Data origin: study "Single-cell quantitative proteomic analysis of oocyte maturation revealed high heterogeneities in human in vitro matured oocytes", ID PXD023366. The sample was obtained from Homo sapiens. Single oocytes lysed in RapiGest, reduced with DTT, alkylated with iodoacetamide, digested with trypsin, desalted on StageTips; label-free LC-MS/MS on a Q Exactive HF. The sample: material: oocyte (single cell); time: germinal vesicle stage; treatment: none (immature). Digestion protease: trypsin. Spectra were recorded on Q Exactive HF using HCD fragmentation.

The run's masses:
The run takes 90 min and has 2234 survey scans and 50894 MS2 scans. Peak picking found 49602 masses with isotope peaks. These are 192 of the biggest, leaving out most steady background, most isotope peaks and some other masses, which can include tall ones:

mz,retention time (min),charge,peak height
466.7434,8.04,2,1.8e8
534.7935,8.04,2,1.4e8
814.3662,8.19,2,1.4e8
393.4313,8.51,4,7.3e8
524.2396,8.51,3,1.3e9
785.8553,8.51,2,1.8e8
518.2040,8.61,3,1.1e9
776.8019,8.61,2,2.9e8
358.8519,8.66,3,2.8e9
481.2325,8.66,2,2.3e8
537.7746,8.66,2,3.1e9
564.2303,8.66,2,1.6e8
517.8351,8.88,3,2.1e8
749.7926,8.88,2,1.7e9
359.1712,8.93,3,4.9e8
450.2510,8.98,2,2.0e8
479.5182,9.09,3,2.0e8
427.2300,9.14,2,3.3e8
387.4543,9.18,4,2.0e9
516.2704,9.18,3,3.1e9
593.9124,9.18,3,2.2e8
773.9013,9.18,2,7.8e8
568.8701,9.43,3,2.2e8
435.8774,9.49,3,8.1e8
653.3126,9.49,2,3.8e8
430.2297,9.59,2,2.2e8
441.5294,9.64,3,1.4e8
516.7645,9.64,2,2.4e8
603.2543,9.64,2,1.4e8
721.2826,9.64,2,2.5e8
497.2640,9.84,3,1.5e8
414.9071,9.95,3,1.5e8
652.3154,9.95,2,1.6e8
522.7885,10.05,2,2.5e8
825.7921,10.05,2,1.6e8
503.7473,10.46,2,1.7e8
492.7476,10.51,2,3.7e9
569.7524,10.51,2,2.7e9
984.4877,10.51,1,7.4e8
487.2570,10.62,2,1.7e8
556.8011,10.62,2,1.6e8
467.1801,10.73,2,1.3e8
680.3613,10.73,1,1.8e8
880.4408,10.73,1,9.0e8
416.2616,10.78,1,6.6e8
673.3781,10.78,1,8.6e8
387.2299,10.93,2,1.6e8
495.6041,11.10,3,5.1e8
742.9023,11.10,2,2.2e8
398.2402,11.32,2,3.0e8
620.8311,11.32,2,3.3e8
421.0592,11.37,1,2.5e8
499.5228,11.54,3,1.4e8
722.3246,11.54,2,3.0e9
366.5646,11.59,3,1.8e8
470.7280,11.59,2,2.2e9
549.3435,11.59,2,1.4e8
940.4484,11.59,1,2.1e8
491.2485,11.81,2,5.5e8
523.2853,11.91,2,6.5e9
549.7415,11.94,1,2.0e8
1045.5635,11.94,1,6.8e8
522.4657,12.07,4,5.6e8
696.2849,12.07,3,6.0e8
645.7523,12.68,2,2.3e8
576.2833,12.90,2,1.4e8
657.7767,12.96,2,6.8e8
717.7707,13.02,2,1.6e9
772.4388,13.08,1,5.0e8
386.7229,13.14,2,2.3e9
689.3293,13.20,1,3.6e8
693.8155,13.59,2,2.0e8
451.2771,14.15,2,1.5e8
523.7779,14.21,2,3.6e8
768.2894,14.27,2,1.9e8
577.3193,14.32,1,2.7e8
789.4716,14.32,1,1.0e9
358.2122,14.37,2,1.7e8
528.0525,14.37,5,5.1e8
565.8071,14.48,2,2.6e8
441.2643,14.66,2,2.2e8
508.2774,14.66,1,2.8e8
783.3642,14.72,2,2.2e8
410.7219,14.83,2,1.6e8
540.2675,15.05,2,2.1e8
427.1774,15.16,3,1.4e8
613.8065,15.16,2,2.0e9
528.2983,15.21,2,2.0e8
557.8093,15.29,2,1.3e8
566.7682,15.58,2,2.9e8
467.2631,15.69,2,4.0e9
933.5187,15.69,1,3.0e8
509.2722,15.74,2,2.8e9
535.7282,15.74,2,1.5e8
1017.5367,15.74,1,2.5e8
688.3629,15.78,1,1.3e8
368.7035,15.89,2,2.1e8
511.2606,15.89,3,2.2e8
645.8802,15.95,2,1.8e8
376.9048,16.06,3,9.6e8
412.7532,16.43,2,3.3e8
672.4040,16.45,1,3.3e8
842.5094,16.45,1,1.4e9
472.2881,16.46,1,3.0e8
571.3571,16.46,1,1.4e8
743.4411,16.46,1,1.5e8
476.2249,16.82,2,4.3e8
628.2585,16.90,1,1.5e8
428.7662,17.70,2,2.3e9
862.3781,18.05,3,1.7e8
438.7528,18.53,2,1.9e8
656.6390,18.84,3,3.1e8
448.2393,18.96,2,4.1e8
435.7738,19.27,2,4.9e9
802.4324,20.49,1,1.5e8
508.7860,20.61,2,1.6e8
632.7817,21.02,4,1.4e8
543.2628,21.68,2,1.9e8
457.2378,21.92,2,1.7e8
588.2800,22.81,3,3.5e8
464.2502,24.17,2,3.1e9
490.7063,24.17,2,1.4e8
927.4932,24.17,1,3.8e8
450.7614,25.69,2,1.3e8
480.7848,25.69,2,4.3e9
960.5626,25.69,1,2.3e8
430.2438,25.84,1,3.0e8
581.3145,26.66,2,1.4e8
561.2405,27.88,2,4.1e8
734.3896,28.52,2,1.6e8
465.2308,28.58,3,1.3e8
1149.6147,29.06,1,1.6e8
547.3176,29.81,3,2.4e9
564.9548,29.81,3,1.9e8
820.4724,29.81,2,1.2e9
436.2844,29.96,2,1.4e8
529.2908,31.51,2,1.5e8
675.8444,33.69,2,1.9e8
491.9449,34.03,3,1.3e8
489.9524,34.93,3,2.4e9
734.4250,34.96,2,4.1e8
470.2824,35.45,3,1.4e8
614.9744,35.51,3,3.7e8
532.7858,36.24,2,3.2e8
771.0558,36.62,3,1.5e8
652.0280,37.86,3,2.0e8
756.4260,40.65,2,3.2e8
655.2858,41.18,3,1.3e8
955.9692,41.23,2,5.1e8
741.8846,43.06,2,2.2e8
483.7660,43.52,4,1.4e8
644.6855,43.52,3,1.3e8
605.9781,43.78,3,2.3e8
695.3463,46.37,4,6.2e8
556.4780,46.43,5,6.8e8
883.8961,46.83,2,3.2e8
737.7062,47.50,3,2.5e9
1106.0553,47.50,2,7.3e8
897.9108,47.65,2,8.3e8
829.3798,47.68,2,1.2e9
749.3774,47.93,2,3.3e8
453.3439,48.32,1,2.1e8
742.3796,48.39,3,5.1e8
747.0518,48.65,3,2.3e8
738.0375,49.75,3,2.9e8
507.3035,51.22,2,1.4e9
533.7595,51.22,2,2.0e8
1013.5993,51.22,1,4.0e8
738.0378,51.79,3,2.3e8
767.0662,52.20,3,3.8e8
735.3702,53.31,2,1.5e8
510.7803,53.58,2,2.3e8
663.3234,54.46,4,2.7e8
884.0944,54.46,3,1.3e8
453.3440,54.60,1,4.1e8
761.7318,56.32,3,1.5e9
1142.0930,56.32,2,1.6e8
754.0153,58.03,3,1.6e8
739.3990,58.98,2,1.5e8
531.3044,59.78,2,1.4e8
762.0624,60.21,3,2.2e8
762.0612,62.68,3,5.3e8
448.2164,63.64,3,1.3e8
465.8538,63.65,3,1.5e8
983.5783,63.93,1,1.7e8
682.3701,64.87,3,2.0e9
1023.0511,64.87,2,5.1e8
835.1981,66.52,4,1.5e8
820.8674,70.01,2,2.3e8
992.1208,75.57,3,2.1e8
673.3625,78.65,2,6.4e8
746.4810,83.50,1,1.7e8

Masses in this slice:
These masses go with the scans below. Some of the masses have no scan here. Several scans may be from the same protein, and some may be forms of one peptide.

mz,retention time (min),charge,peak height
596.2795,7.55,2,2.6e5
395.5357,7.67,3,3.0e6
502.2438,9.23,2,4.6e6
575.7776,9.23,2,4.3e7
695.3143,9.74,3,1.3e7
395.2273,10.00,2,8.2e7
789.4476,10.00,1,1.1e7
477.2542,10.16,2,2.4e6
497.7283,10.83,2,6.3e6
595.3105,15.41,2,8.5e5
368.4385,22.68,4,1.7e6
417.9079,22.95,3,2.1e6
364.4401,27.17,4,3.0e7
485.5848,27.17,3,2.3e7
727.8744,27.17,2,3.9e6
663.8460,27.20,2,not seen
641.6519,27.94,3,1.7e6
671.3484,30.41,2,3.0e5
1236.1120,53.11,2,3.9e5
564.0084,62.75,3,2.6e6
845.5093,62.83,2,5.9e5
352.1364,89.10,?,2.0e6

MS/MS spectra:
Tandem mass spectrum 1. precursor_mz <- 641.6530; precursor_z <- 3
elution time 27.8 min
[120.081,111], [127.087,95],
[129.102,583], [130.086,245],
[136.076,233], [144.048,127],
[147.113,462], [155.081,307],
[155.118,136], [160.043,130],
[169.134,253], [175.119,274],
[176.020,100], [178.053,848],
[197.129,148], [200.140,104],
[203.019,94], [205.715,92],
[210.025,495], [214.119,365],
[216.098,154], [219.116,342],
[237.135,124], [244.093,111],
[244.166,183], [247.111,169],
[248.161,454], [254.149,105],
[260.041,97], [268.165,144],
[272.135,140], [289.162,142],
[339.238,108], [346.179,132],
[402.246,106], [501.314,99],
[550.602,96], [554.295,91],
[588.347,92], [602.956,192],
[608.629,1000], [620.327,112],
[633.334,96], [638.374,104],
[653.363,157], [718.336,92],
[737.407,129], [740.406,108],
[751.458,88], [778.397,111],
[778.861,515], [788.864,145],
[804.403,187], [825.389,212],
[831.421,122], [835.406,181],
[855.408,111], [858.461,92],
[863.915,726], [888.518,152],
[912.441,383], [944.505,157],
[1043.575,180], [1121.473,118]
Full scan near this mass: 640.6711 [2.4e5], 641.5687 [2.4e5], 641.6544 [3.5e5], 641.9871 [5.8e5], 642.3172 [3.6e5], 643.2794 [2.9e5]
Fragment annotation: y1 at 147.113, y2 at 248.161, y6 at 620.327, y8 at 778.397, y15(2+) at 778.861, y16(2+) at 835.406, y17(2+) at 863.915, y18(2+) at 912.441, y18(3+) at 608.629, b2 at 197.129, b3 at 254.149, b7 at 653.363, y1-H2O at 129.102, y1-NH3 at 130.086, y17-NH3(2+) at 855.408, a2 at 169.134, int. PGI at 268.165, int. PGISQA at 554.295
Possible peptides:
1. VPGISQAVQQDSATAAETK with a sodium ion in place of a proton (+21.982 Da); the site is not settled, probability 90%
Source protein: NACHT, LRR and PYD domains-containing protein 5 (NLRP5, P59047)

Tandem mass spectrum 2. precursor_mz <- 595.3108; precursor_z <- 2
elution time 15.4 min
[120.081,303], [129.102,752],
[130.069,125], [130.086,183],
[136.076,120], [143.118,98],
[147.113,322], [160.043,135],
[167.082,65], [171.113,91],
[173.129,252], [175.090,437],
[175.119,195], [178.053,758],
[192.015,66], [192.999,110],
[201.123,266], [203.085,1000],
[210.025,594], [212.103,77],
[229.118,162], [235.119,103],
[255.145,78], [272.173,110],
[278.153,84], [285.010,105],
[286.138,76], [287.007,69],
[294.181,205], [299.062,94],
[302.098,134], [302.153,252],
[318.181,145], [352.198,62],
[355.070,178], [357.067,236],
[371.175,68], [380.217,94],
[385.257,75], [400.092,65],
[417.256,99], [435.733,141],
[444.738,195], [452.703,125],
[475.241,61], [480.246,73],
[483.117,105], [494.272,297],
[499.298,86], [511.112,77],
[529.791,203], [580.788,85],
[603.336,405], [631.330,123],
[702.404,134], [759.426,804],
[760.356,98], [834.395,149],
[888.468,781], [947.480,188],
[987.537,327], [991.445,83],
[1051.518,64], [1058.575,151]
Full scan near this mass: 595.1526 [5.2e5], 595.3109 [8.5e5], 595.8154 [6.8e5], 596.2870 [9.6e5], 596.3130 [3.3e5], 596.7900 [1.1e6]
Fragment annotation: y1 at 147.113, y3 at 417.256, y4 at 603.336, y5 at 702.404, y6 at 759.426, y6(2+) at 380.217, y7 at 888.468, y7(2+) at 444.738, y8 at 987.537, y8(2+) at 494.272, y9 at 1058.575, y9(2+) at 529.791, b2 at 203.085, b3 at 302.153, y1-H2O at 129.102, y1-NH3 at 130.086, y7-H2O(2+) at 435.733, a2 at 175.090, int. AV-CO at 143.118, int. AV at 171.113, int. VE-CO at 201.123, int. VE at 229.118, int. VEG at 286.138
Possible peptides:
1. MAVEGVWNRK, probability 99%
Source protein: NACHT, LRR and PYD domains-containing protein 5 (NLRP5, P59047)

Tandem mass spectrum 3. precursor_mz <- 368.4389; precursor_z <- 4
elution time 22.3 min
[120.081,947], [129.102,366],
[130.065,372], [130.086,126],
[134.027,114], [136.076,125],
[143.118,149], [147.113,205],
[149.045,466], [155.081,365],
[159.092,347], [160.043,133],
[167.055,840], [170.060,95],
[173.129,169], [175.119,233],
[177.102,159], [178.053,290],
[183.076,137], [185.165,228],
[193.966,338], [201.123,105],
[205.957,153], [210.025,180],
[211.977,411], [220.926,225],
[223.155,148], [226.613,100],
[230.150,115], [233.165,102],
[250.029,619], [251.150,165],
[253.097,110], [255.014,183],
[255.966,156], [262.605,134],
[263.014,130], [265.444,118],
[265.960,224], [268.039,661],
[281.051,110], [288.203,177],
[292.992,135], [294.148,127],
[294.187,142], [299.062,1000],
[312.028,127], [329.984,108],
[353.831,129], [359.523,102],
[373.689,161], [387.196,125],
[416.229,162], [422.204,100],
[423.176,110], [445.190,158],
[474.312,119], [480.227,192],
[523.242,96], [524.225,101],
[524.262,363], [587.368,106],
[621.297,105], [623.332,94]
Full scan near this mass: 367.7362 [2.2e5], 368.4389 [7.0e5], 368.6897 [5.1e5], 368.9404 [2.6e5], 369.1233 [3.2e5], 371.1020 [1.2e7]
Fragment annotation: y1 at 147.113, y2 at 294.148, y3 at 480.227, y1-H2O at 129.102, y1-NH3 at 130.086, y2-CH4SO at 230.150, y3-CH4SO at 416.229, b2-NH3 at 183.076, b5-H2O at 523.242, b5-NH3 at 524.225, b7-H2O(2+) at 387.196, F immonium at 120.081, W immonium at 159.092
Possible peptides:
1. QAGFHIHSLWM[Oxidation]K, probability 90%
Source protein: NACHT, LRR and PYD domains-containing protein 5 (NLRP5, P59047)

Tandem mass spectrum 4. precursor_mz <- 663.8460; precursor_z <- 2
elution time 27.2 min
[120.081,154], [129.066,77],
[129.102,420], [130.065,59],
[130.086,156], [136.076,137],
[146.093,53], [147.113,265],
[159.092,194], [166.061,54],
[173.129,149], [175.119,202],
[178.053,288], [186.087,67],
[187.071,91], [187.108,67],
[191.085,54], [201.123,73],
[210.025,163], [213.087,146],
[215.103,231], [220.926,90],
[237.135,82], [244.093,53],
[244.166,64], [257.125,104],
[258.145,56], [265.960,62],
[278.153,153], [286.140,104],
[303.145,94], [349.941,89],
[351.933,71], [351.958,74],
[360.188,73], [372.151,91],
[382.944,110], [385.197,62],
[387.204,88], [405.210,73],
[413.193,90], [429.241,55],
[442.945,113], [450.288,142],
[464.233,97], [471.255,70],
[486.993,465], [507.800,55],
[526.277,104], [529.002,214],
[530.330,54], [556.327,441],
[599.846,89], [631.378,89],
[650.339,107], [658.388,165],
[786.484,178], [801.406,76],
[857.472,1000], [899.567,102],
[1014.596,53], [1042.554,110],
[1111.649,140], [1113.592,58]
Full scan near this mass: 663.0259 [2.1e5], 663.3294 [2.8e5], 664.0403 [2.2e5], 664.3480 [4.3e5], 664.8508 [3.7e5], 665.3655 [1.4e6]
Fragment annotation: y1 at 147.113, y2 at 278.153, y3 at 464.233, y6 at 801.406, b2 at 129.066, b4 at 413.193, b5 at 526.277, y1-H2O at 129.102, y1-NH3 at 130.086, a4 at 385.197, F immonium at 120.081, W immonium at 159.092
Possible peptides:
1. AGFHIHSLWMK, probability 85%
Source protein: NACHT, LRR and PYD domains-containing protein 5 (NLRP5, P59047)

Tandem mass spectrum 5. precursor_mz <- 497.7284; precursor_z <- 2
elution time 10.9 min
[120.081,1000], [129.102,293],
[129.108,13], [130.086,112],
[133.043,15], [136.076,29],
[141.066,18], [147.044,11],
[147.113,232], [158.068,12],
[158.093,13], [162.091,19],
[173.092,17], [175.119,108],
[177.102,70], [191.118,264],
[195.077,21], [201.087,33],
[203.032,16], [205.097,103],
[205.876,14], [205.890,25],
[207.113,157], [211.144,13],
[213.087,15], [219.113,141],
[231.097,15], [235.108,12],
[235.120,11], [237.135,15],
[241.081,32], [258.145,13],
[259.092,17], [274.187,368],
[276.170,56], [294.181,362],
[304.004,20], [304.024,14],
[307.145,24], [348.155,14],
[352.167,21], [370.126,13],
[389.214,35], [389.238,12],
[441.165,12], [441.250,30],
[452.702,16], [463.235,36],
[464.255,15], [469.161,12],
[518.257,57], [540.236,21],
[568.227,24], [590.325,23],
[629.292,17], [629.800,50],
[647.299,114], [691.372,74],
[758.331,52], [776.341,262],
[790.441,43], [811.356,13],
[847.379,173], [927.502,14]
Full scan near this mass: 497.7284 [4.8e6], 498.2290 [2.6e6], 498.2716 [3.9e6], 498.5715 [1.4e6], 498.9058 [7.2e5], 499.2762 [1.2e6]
Fragment annotation: y1 at 175.119, y2 at 274.187, y3 at 389.214, y4 at 518.257, y5 at 647.299, y6 at 776.341, y7 at 847.379, b2 at 219.113, b3 at 348.155, y1-NH3 at 158.093, y5-H2O at 629.292, y6-H2O at 758.331, a2 at 191.118, int. AE-CO at 173.092, int. AE at 201.087, int. EE-CO at 231.097, int. EE-H2O at 241.081, int. EE at 259.092, F immonium at 120.081
Possible peptides:
1. FAEEEDVR, probability 99%
Source protein: NACHT, LRR and PYD domains-containing protein 5 (NLRP5, P59047)

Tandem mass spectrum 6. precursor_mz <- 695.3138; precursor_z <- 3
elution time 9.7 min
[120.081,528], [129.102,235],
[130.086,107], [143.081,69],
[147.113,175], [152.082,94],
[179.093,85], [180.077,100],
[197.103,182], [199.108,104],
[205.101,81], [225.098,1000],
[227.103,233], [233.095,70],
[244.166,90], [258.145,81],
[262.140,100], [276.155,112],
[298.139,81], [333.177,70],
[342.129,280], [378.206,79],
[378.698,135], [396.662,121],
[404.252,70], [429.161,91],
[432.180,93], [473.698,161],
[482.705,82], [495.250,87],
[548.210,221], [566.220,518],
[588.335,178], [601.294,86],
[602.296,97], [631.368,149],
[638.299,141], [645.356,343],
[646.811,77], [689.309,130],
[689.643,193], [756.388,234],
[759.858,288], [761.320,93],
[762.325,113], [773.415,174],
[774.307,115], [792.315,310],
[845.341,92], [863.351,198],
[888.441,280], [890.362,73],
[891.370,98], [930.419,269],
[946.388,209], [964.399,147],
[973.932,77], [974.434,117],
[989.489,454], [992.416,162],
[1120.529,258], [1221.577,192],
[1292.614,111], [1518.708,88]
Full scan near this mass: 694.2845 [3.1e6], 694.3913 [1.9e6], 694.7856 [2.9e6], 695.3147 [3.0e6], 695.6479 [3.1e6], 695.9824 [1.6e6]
Fragment annotation: y1 at 147.113, y2 at 276.155, y3 at 404.252, y5 at 588.335, y6 at 645.356, y7 at 773.415, y8 at 888.441, y9 at 989.489, y9(2+) at 495.250, y10 at 1120.529, y11 at 1221.577, y12 at 1292.614, y12(2+) at 646.811, y14 at 1518.708, y14(2+) at 759.858, y17(2+) at 930.419, y18(2+) at 973.932, b2 at 225.098, b5 at 566.220, b7 at 792.315, b7(2+) at 396.662, b8 at 863.351, b8(2+) at 432.180, b9 at 964.399, b9(2+) at 482.705, y1-H2O at 129.102, y1-NH3 at 130.086, y2-H2O at 258.145, y7-NH3 at 756.388, y7-H2O(2+) at 378.206, y7-NH3(2+) at 378.698, y12-NH3(2+) at 638.299, b5-H2O at 548.210, b7-H2O at 774.307, b8-H2O at 845.341, b9-H2O at 946.388, b9-H2O(2+) at 473.698, a2 at 197.103, parent-H2O(3+) at 689.309, parent-NH3(3+) at 689.643, int. PE-CO at 199.108, int. TM-CO at 205.101, int. PE at 227.103, int. TM at 233.095, int. PEA at 298.139, int. PED at 342.129, int. SPED at 429.161, y18(2+) M+1 at 974.434
Possible peptides:
1. HSPEDPEATMTDQGPSKEK, probability 99%
Source protein: NACHT, LRR and PYD domains-containing protein 5 (NLRP5, P59047)

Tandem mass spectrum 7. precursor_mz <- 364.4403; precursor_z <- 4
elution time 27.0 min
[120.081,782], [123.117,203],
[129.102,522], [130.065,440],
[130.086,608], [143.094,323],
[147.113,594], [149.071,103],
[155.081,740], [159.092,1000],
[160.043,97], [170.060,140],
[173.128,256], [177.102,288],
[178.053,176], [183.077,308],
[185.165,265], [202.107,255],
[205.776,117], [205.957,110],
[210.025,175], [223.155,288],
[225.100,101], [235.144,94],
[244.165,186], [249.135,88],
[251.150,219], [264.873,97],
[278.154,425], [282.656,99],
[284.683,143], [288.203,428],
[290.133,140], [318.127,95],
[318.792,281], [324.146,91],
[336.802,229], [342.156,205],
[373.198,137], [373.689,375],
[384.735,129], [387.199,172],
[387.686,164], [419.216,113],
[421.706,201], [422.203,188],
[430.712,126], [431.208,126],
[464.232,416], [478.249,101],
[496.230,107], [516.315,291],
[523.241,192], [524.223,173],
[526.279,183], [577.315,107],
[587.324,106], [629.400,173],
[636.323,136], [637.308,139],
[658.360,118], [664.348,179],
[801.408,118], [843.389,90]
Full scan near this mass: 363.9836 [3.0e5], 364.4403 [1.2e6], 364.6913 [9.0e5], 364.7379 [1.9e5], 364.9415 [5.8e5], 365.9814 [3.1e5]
Relative to scan 3, the neutral mass is about 15.99 Da lighter. The peaks in common include scan 3's y1. Moved by the same mass: that scan's y2 to 278.154, y3 to 464.232.
Fragment annotation: y1 at 147.113, y2 at 278.154, y3 at 464.232, y4 at 577.315, y5 at 664.348, y6 at 801.408, y8(2+) at 526.279, y10(3+) at 419.216, y1-H2O at 129.102, y1-NH3 at 130.086, b2-NH3 at 183.077, b5-H2O at 523.241, b5-NH3 at 524.223, b6-H2O at 636.323, b6-NH3 at 637.308, b7-H2O(2+) at 387.199, b7-NH3(2+) at 387.686, b8-H2O(2+) at 430.712, b8-NH3(2+) at 431.208, int. HI-CO at 223.155, int. HS at 225.100, int. HI at 251.150, int. WM-CO at 290.133, int. WM at 318.127, int. GFH at 342.156, F immonium at 120.081, W immonium at 159.092
Possible peptides:
1. QAGFHIHSLWMK, probability 99%
Source protein: NACHT, LRR and PYD domains-containing protein 5 (NLRP5, P59047)

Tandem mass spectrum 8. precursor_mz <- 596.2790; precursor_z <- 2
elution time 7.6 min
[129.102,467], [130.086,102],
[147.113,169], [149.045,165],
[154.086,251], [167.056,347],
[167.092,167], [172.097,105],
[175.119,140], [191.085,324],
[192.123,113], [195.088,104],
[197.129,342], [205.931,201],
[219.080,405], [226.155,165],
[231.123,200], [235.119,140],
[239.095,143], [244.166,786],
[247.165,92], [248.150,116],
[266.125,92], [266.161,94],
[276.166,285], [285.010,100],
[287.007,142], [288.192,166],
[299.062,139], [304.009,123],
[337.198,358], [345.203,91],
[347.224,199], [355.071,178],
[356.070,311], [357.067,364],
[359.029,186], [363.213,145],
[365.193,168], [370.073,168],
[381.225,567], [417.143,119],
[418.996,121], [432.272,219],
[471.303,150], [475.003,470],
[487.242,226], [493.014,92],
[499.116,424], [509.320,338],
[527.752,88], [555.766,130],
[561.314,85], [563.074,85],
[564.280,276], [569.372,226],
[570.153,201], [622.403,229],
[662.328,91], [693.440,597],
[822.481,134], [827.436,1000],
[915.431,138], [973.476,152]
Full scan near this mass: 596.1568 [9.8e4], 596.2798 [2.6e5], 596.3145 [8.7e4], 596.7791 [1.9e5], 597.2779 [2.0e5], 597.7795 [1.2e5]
Fragment annotation: y1 at 147.113, y2 at 244.166, y3 at 381.225, y4 at 509.320, y5 at 622.403, y6 at 693.440, y6(2+) at 347.224, y7 at 822.481, y8 at 973.476, y8(2+) at 487.242, b2 at 219.080, b3 at 370.073, b4 at 499.116, b5 at 570.153, y1-H2O at 129.102, y1-NH3 at 130.086, y2-H2O at 226.155, y3-H2O at 363.213, a2 at 191.085, parent-CH4SO(2+) at 564.280
Possible peptides:
1. M[Oxidation]AC[Trioxidation]EALKHPK, probability 90%
Source protein: NACHT, LRR and PYD domains-containing protein 5 (NLRP5, P59047)

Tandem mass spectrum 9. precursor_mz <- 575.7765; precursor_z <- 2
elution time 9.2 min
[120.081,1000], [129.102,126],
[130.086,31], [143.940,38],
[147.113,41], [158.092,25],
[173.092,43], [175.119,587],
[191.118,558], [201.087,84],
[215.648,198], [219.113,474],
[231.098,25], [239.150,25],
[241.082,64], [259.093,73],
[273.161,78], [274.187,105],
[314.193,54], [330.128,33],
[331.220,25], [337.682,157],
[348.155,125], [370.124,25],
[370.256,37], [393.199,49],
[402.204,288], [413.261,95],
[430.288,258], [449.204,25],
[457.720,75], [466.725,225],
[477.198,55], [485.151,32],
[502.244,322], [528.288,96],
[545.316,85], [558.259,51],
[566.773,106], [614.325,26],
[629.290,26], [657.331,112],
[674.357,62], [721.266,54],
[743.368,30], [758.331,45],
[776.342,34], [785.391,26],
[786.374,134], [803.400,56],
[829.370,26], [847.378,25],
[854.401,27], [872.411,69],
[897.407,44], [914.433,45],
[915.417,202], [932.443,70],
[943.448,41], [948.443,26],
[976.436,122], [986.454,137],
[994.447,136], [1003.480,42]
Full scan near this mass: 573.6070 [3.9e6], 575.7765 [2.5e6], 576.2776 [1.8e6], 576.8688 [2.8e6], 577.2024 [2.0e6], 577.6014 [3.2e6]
Compared with scan 5, the neutral mass is about 156.10 Da heavier. Recurring here: scan 5's b2, b3 and y1. Moved by the same mass: that scan's y2 to 430.288 (y3 here), y3 to 545.316 (y4 here), y4 to 674.357 (y5 here), y5 to 803.400 (y6 here), y6 to 932.443 (y7 here).
Fragment annotation: y1 at 175.119, y2 at 331.220, y3 at 430.288, y4 at 545.316, y4(2+) at 273.161, y5 at 674.357, y5(2+) at 337.682, y6 at 803.400, y6(2+) at 402.204, y7 at 932.443, y7(2+) at 466.725, y8 at 1003.480, y8(2+) at 502.244, b2 at 219.113, b3 at 348.155, b4 at 477.198, b6 at 721.266, b8 at 976.436, y1-NH3 at 158.092, y2-NH3 at 314.193, y3-NH3 at 413.261, y4-NH3 at 528.288, y5-NH3 at 657.331, y6-H2O at 785.391, y6-NH3 at 786.374, y6-H2O(2+) at 393.199, y7-H2O at 914.433, y7-NH3 at 915.417, y7-H2O(2+) at 457.720, y8-NH3 at 986.454, a2 at 191.118, a4 at 449.204, a8 at 948.443, parent-H2O(2+) at 566.773, int. AE-CO at 173.092, int. AE at 201.087, int. EE-CO at 231.098, int. EE-H2O at 241.082, int. EE at 259.093, int. AEE at 330.128, F immonium at 120.081
Possible peptides:
1. FAEEEDVRR, probability 99%
Source protein: NACHT, LRR and PYD domains-containing protein 5 (NLRP5, P59047)

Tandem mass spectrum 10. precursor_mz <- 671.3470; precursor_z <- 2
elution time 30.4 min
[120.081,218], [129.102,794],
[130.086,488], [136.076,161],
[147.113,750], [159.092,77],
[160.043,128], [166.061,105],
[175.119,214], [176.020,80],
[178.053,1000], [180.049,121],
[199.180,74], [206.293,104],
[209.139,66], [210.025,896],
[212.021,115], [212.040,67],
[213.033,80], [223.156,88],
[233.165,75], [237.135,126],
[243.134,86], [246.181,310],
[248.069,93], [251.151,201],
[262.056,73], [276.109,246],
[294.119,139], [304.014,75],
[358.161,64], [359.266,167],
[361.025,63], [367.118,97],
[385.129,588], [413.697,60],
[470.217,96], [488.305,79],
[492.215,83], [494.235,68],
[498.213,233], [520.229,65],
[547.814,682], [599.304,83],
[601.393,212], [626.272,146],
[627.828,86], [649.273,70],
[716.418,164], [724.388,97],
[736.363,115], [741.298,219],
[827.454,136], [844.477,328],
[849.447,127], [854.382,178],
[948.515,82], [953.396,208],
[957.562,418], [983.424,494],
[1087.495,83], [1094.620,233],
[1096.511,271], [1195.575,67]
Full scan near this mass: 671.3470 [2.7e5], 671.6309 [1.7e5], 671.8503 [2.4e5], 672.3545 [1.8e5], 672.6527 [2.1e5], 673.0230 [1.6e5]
Fragment annotation: y1 at 147.113, y2 at 246.181, y3 at 359.266, y4 at 488.305, y5 at 601.393, y6 at 716.418, y7 at 844.477, y8 at 957.562, y9 at 1094.620, y9(2+) at 547.814, y10(2+) at 627.828, b2 at 248.069, b3 at 385.129, b4 at 498.213, b5 at 626.272, b6 at 741.298, b7 at 854.382, b8 at 983.424, b8(2+) at 492.215, b9 at 1096.511, b10 at 1195.575, y1-H2O at 129.102, y1-NH3 at 130.086, y7-NH3 at 827.454, b3-H2O at 367.118, a4 at 470.217, int. HL-CO at 223.156, int. LE at 243.134, int. HL at 251.151, int. DLE at 358.161, int. HLQD at 494.235
Possible peptides:
1. SC[Carbamidomethyl]HLQDLELVK, probability 99%
Source protein: NACHT, LRR and PYD domains-containing protein 5 (NLRP5, P59047)

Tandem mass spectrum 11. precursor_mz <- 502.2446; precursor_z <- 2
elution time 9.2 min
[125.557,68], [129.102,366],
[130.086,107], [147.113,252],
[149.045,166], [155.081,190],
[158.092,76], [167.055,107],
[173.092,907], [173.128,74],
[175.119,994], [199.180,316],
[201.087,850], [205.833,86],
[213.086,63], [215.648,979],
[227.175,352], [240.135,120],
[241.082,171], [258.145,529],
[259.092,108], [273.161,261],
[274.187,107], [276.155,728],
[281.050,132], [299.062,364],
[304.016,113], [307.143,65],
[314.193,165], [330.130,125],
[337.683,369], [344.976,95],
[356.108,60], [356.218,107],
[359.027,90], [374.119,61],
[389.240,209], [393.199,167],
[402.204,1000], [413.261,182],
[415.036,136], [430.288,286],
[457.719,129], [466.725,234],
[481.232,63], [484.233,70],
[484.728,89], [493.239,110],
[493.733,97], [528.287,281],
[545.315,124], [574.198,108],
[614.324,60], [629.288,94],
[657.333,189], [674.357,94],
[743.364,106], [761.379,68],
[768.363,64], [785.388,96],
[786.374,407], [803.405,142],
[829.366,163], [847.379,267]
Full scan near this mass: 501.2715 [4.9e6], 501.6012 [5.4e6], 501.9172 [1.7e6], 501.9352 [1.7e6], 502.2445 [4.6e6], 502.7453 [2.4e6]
Against scan 9, this peptide measures about 147.06 Da lighter. The two peak together, so the shorter may have broken off the longer in the ion source. Recurring here: scan 9's y3, y4, y4(2+), y5, y5(2+), y6, y6(2+) and y7(2+). Moved by the same mass: that scan's b3 to 201.087 (b2 here), b4 to 330.130 (b3 here), b6 to 574.198 (b5 here), b8 to 829.366 (b7 here).
Fragment annotation: y1 at 175.119, y3 at 430.288, y4 at 545.315, y4(2+) at 273.161, y5 at 674.357, y5(2+) at 337.683, y6 at 803.405, y6(2+) at 402.204, y7(2+) at 466.725, b2 at 201.087, b3 at 330.130, b5 at 574.198, b7 at 829.366, y1-NH3 at 158.092, y2-NH3 at 314.193, y3-NH3 at 413.261, y4-NH3 at 528.287, y5-NH3 at 657.333, y6-H2O at 785.388, y6-NH3 at 786.374, y6-H2O(2+) at 393.199, y7-H2O(2+) at 457.719, a2 at 173.092, parent-H2O(2+) at 493.239, parent-NH3(2+) at 493.733, int. EE-H2O at 241.082, int. EE at 259.092, int. EED-H2O at 356.108, int. EED at 374.119
Possible peptides:
1. AEEEDVRR, probability 99%
Source protein: NACHT, LRR and PYD domains-containing protein 5 (NLRP5, P59047)

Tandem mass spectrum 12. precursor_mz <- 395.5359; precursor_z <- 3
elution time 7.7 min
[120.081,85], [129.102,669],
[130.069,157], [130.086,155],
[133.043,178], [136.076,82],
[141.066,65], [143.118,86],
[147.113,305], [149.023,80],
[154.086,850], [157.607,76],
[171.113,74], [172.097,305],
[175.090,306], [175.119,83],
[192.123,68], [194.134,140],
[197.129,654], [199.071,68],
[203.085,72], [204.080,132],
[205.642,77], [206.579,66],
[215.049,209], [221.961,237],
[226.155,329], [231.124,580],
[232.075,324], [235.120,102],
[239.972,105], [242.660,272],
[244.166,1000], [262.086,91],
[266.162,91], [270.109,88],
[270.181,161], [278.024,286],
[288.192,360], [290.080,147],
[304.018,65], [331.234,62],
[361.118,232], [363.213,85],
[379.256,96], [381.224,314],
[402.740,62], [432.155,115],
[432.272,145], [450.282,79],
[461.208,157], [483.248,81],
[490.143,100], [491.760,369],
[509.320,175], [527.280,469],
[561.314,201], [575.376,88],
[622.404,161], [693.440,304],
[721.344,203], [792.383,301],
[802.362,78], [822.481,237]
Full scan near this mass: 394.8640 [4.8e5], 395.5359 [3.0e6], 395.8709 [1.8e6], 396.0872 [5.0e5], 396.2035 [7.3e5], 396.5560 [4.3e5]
Relative to scan 8, the neutral mass is about 6.96 Da lighter. Shared peaks include that scan's y1, y2, y3, y4, y5, y6 and y7.
Fragment annotation: y1 at 147.113, y2 at 244.166, y3 at 381.224, y4 at 509.320, y5 at 622.404, y6 at 693.440, y7 at 822.481, y8(2+) at 491.760, y9(2+) at 527.280, b2 at 203.085, y1-H2O at 129.102, y1-NH3 at 130.086, y2-H2O at 226.155, y3-H2O at 363.213, y7-H2O(2+) at 402.740, y8-NH3(2+) at 483.248, a2 at 175.090, int. AC[Carbamidomethyl]E at 361.118, int. AC[Carbamidomethyl]EA at 432.155, int. ALKH at 450.282, C(cam) immonium at 133.043
Possible peptides:
1. MAC[Carbamidomethyl]EALKHPK, probability 99%
Source protein: NACHT, LRR and PYD domains-containing protein 5 (NLRP5, P59047)

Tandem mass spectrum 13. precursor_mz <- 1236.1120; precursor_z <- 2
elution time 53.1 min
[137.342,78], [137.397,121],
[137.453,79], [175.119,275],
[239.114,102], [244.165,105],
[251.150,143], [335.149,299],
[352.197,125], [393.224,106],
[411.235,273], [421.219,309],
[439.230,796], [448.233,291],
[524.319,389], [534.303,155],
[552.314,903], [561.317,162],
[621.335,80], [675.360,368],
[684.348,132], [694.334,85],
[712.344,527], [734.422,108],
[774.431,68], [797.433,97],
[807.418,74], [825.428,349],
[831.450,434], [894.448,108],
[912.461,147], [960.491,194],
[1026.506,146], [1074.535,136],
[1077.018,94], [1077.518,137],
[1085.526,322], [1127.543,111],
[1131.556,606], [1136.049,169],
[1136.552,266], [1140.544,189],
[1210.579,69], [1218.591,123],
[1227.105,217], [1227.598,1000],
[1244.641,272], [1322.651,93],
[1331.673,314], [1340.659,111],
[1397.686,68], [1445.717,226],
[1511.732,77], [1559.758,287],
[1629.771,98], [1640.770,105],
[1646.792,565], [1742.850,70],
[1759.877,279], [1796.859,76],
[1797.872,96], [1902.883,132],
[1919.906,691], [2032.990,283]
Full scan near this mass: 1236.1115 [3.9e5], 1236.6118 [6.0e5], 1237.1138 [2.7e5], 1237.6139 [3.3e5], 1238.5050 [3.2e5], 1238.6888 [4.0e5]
Fragment annotation: y1 at 175.119, y2 at 335.149, y3 at 448.233, y4 at 561.317, y5 at 675.360, y6 at 774.431, y7 at 831.450, y8 at 960.491, y9 at 1074.535, y10 at 1131.556, y11 at 1244.641, y12 at 1331.673, y13 at 1445.717, y14 at 1559.758, y15 at 1646.792, y16 at 1759.877, y17 at 1919.906, y18 at 2032.990, y19(2+) at 1085.526, y20(2+) at 1136.049, b4 at 439.230, b5 at 552.314, b6 at 712.344, b7 at 825.428, b8 at 912.461, b9 at 1026.506, b10 at 1140.544, b12 at 1340.659, b13 at 1397.686, b14 at 1511.732, b15 at 1640.770, b17 at 1796.859, y15-NH3 at 1629.771, y16-NH3 at 1742.850, y17-NH3 at 1902.883, y19-NH3(2+) at 1077.018, y20-NH3(2+) at 1127.543, b4-H2O at 421.219, b5-H2O at 534.303, b6-H2O at 694.334, b7-H2O at 807.418, b8-H2O at 894.448, b12-H2O at 1322.651, a4 at 411.235, a5 at 524.319, a6 at 684.348, a7 at 797.433, parent-H2O(2+) at 1227.105, int. TH at 239.114, int. HL at 251.150, int. LTH at 352.197, y19-NH3(2+) M+1 at 1077.518, y20(2+) M+1 at 1136.552, b17 M+1 at 1797.872
Possible peptides:
1. SLTHLC[Carbamidomethyl]LSNNSLGNEGVNLLC[Carbamidomethyl]R, probability 99%
Source protein: NACHT, LRR and PYD domains-containing protein 5 (NLRP5, P59047)

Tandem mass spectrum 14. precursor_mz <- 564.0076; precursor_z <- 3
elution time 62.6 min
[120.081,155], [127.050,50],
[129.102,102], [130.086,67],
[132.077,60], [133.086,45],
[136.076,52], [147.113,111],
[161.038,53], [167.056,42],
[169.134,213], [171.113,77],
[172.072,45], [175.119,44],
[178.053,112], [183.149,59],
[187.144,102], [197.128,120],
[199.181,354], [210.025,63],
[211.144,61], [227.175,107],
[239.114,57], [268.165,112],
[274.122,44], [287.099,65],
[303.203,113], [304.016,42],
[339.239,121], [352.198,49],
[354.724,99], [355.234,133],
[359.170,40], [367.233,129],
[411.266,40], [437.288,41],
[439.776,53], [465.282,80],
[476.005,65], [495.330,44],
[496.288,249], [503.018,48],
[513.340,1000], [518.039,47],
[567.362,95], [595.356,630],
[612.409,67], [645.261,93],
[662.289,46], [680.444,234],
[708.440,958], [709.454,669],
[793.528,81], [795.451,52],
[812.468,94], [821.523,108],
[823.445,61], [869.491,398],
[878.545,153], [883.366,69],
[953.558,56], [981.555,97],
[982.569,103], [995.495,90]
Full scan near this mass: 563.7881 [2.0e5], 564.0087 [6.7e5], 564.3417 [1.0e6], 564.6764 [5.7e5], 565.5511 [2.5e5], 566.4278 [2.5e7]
Fragment annotation: y1 at 147.113, y3 at 303.203, y5 at 513.340, y6 at 612.409, y7 at 709.454, y7(2+) at 355.234, y8 at 812.468, y9 at 869.491, y10 at 982.569, b4 at 496.288, b5 at 595.356, b6 at 708.440, b6(2+) at 354.724, b7 at 821.523, b7(2+) at 411.266, b8 at 878.545, b8(2+) at 439.776, b9 at 981.555, y1-H2O at 129.102, y1-NH3 at 130.086, y8-NH3 at 795.451, b3-H2O(2+) at 175.119, a5 at 567.362, a6 at 680.444, a7 at 793.528, a9 at 953.558, int. GC at 161.038, int. PV-CO at 169.134, int. LG at 171.113, int. PL-CO at 183.149, int. PV at 197.128, int. LL-CO at 199.181, int. PL at 211.144, int. LL at 227.175, int. PLG at 268.165, int. LGC at 274.122, int. VPLG at 367.233
Possible peptides:
1. RPLEVLLGCPVPLGVK, probability 99%
Source protein: NACHT, LRR and PYD domains-containing protein 5 (NLRP5, P59047)

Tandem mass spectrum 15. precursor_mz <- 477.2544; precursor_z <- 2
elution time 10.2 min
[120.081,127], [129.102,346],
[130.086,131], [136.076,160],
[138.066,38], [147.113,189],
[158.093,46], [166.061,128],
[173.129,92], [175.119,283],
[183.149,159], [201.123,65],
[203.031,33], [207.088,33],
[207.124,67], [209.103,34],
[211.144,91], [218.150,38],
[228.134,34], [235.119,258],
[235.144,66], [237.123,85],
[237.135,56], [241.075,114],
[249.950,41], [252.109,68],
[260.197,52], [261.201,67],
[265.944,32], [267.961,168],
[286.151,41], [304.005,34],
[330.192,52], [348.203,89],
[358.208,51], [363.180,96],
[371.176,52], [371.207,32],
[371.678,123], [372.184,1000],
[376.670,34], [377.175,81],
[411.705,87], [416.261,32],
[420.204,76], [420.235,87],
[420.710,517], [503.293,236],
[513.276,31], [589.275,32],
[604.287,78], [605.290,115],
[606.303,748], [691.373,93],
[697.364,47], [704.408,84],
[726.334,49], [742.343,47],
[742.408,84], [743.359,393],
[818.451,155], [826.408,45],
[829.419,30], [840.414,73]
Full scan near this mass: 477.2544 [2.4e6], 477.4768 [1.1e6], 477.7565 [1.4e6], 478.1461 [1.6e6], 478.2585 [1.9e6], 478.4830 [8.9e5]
Fragment annotation: y1 at 175.119, y3 at 416.261, y4 at 503.293, y5 at 606.303, y6 at 743.359, y6(2+) at 372.184, y7 at 840.414, y7(2+) at 420.710, b2 at 211.144, b3 at 348.203, y1-NH3 at 158.093, y2-NH3 at 286.151, y5-NH3 at 589.275, y6-NH3 at 726.334, y6-H2O(2+) at 363.180, y7-H2O(2+) at 411.705, b3-H2O at 330.192, a2 at 183.149, int. SL-CO at 173.129, int. SL at 201.123, int. PH-CO at 207.124, int. PH at 235.119, int. HC at 241.075
Possible peptides:
1. LPHCSLQR, probability 99%
Source protein: NACHT, LRR and PYD domains-containing protein 5 (NLRP5, P59047)

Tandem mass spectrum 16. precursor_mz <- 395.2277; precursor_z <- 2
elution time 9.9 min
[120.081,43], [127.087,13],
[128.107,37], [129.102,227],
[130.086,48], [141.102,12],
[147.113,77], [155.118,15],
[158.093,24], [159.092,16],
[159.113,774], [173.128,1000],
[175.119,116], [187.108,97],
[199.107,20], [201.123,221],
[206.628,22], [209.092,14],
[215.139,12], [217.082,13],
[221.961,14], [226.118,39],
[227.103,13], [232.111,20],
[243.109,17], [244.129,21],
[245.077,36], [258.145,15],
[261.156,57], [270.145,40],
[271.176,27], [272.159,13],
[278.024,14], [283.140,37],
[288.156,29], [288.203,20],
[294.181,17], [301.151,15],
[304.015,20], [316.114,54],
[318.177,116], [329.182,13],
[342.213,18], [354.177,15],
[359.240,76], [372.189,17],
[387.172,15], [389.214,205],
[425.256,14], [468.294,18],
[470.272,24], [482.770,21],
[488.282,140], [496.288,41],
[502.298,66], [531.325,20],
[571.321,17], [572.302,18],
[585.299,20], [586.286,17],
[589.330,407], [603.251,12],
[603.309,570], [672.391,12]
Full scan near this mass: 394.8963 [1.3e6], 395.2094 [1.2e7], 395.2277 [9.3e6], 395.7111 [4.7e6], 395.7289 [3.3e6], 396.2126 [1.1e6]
Fragment annotation: y1 at 147.113, y2 at 261.156, y3 at 318.177, y4 at 389.214, y5 at 502.298, y6 at 589.330, b2 at 201.123, b3 at 288.156, y1-H2O at 129.102, y1-NH3 at 130.086, y2-NH3 at 244.129, y3-NH3 at 301.151, y4-NH3 at 372.189, y6-H2O at 571.321, y6-NH3 at 572.302, b3-H2O at 270.145, a2 at 173.128, int. AGN at 243.109, int. SLA at 272.159, int. SLAG at 329.182
Possible peptides:
1. SLSLAGNK, probability 99%
Source protein: NACHT, LRR and PYD domains-containing protein 5 (NLRP5, P59047)

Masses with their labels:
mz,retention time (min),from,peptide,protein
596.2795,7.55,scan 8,M[Oxidation]AC[Trioxidation]EALKHPK,NLRP5
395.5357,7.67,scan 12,MAC[Carbamidomethyl]EALKHPK,NLRP5
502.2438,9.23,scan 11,AEEEDVRR,NLRP5
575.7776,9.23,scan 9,FAEEEDVRR,NLRP5
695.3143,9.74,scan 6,HSPEDPEATMTDQGPSKEK,NLRP5
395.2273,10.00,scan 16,SLSLAGNK,NLRP5
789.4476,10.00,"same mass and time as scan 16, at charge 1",SLSLAGNK,NLRP5
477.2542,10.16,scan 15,LPHCSLQR,NLRP5
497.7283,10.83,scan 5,FAEEEDVR,NLRP5
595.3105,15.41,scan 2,MAVEGVWNRK,NLRP5
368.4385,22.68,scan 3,QAGFHIHSLWM[Oxidation]K,NLRP5
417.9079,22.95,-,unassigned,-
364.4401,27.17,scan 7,QAGFHIHSLWMK,NLRP5
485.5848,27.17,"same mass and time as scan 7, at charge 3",QAGFHIHSLWMK,NLRP5
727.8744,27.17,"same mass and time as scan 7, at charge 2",QAGFHIHSLWMK,NLRP5
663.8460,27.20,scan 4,AGFHIHSLWMK,NLRP5
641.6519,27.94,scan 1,"VPGISQAVQQDSATAAETK plus a sodium ion in place of a proton (+21.982 Da), site not determined",NLRP5
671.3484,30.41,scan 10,SC[Carbamidomethyl]HLQDLELVK,NLRP5
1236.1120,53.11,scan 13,SLTHLC[Carbamidomethyl]LSNNSLGNEGVNLLC[Carbamidomethyl]R,NLRP5
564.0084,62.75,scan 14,RPLEVLLGCPVPLGVK,NLRP5
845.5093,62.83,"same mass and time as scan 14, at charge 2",RPLEVLLGCPVPLGVK,NLRP5
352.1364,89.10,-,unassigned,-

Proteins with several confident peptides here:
- Scans 1, 2, 3, 4, 5, 6, 7, 8, 9, 10, 11, 12, 13, 14, 15 and 16: 14 peptides of NACHT, LRR and PYD domains-containing protein 5 (NLRP5, P59047). These scans cover residues 149-186, 243-251, 534-543, 623-634, 647-662, 856-865, 898-905, 952-973, 977-984 and 1036-1046 of its 1200 residues.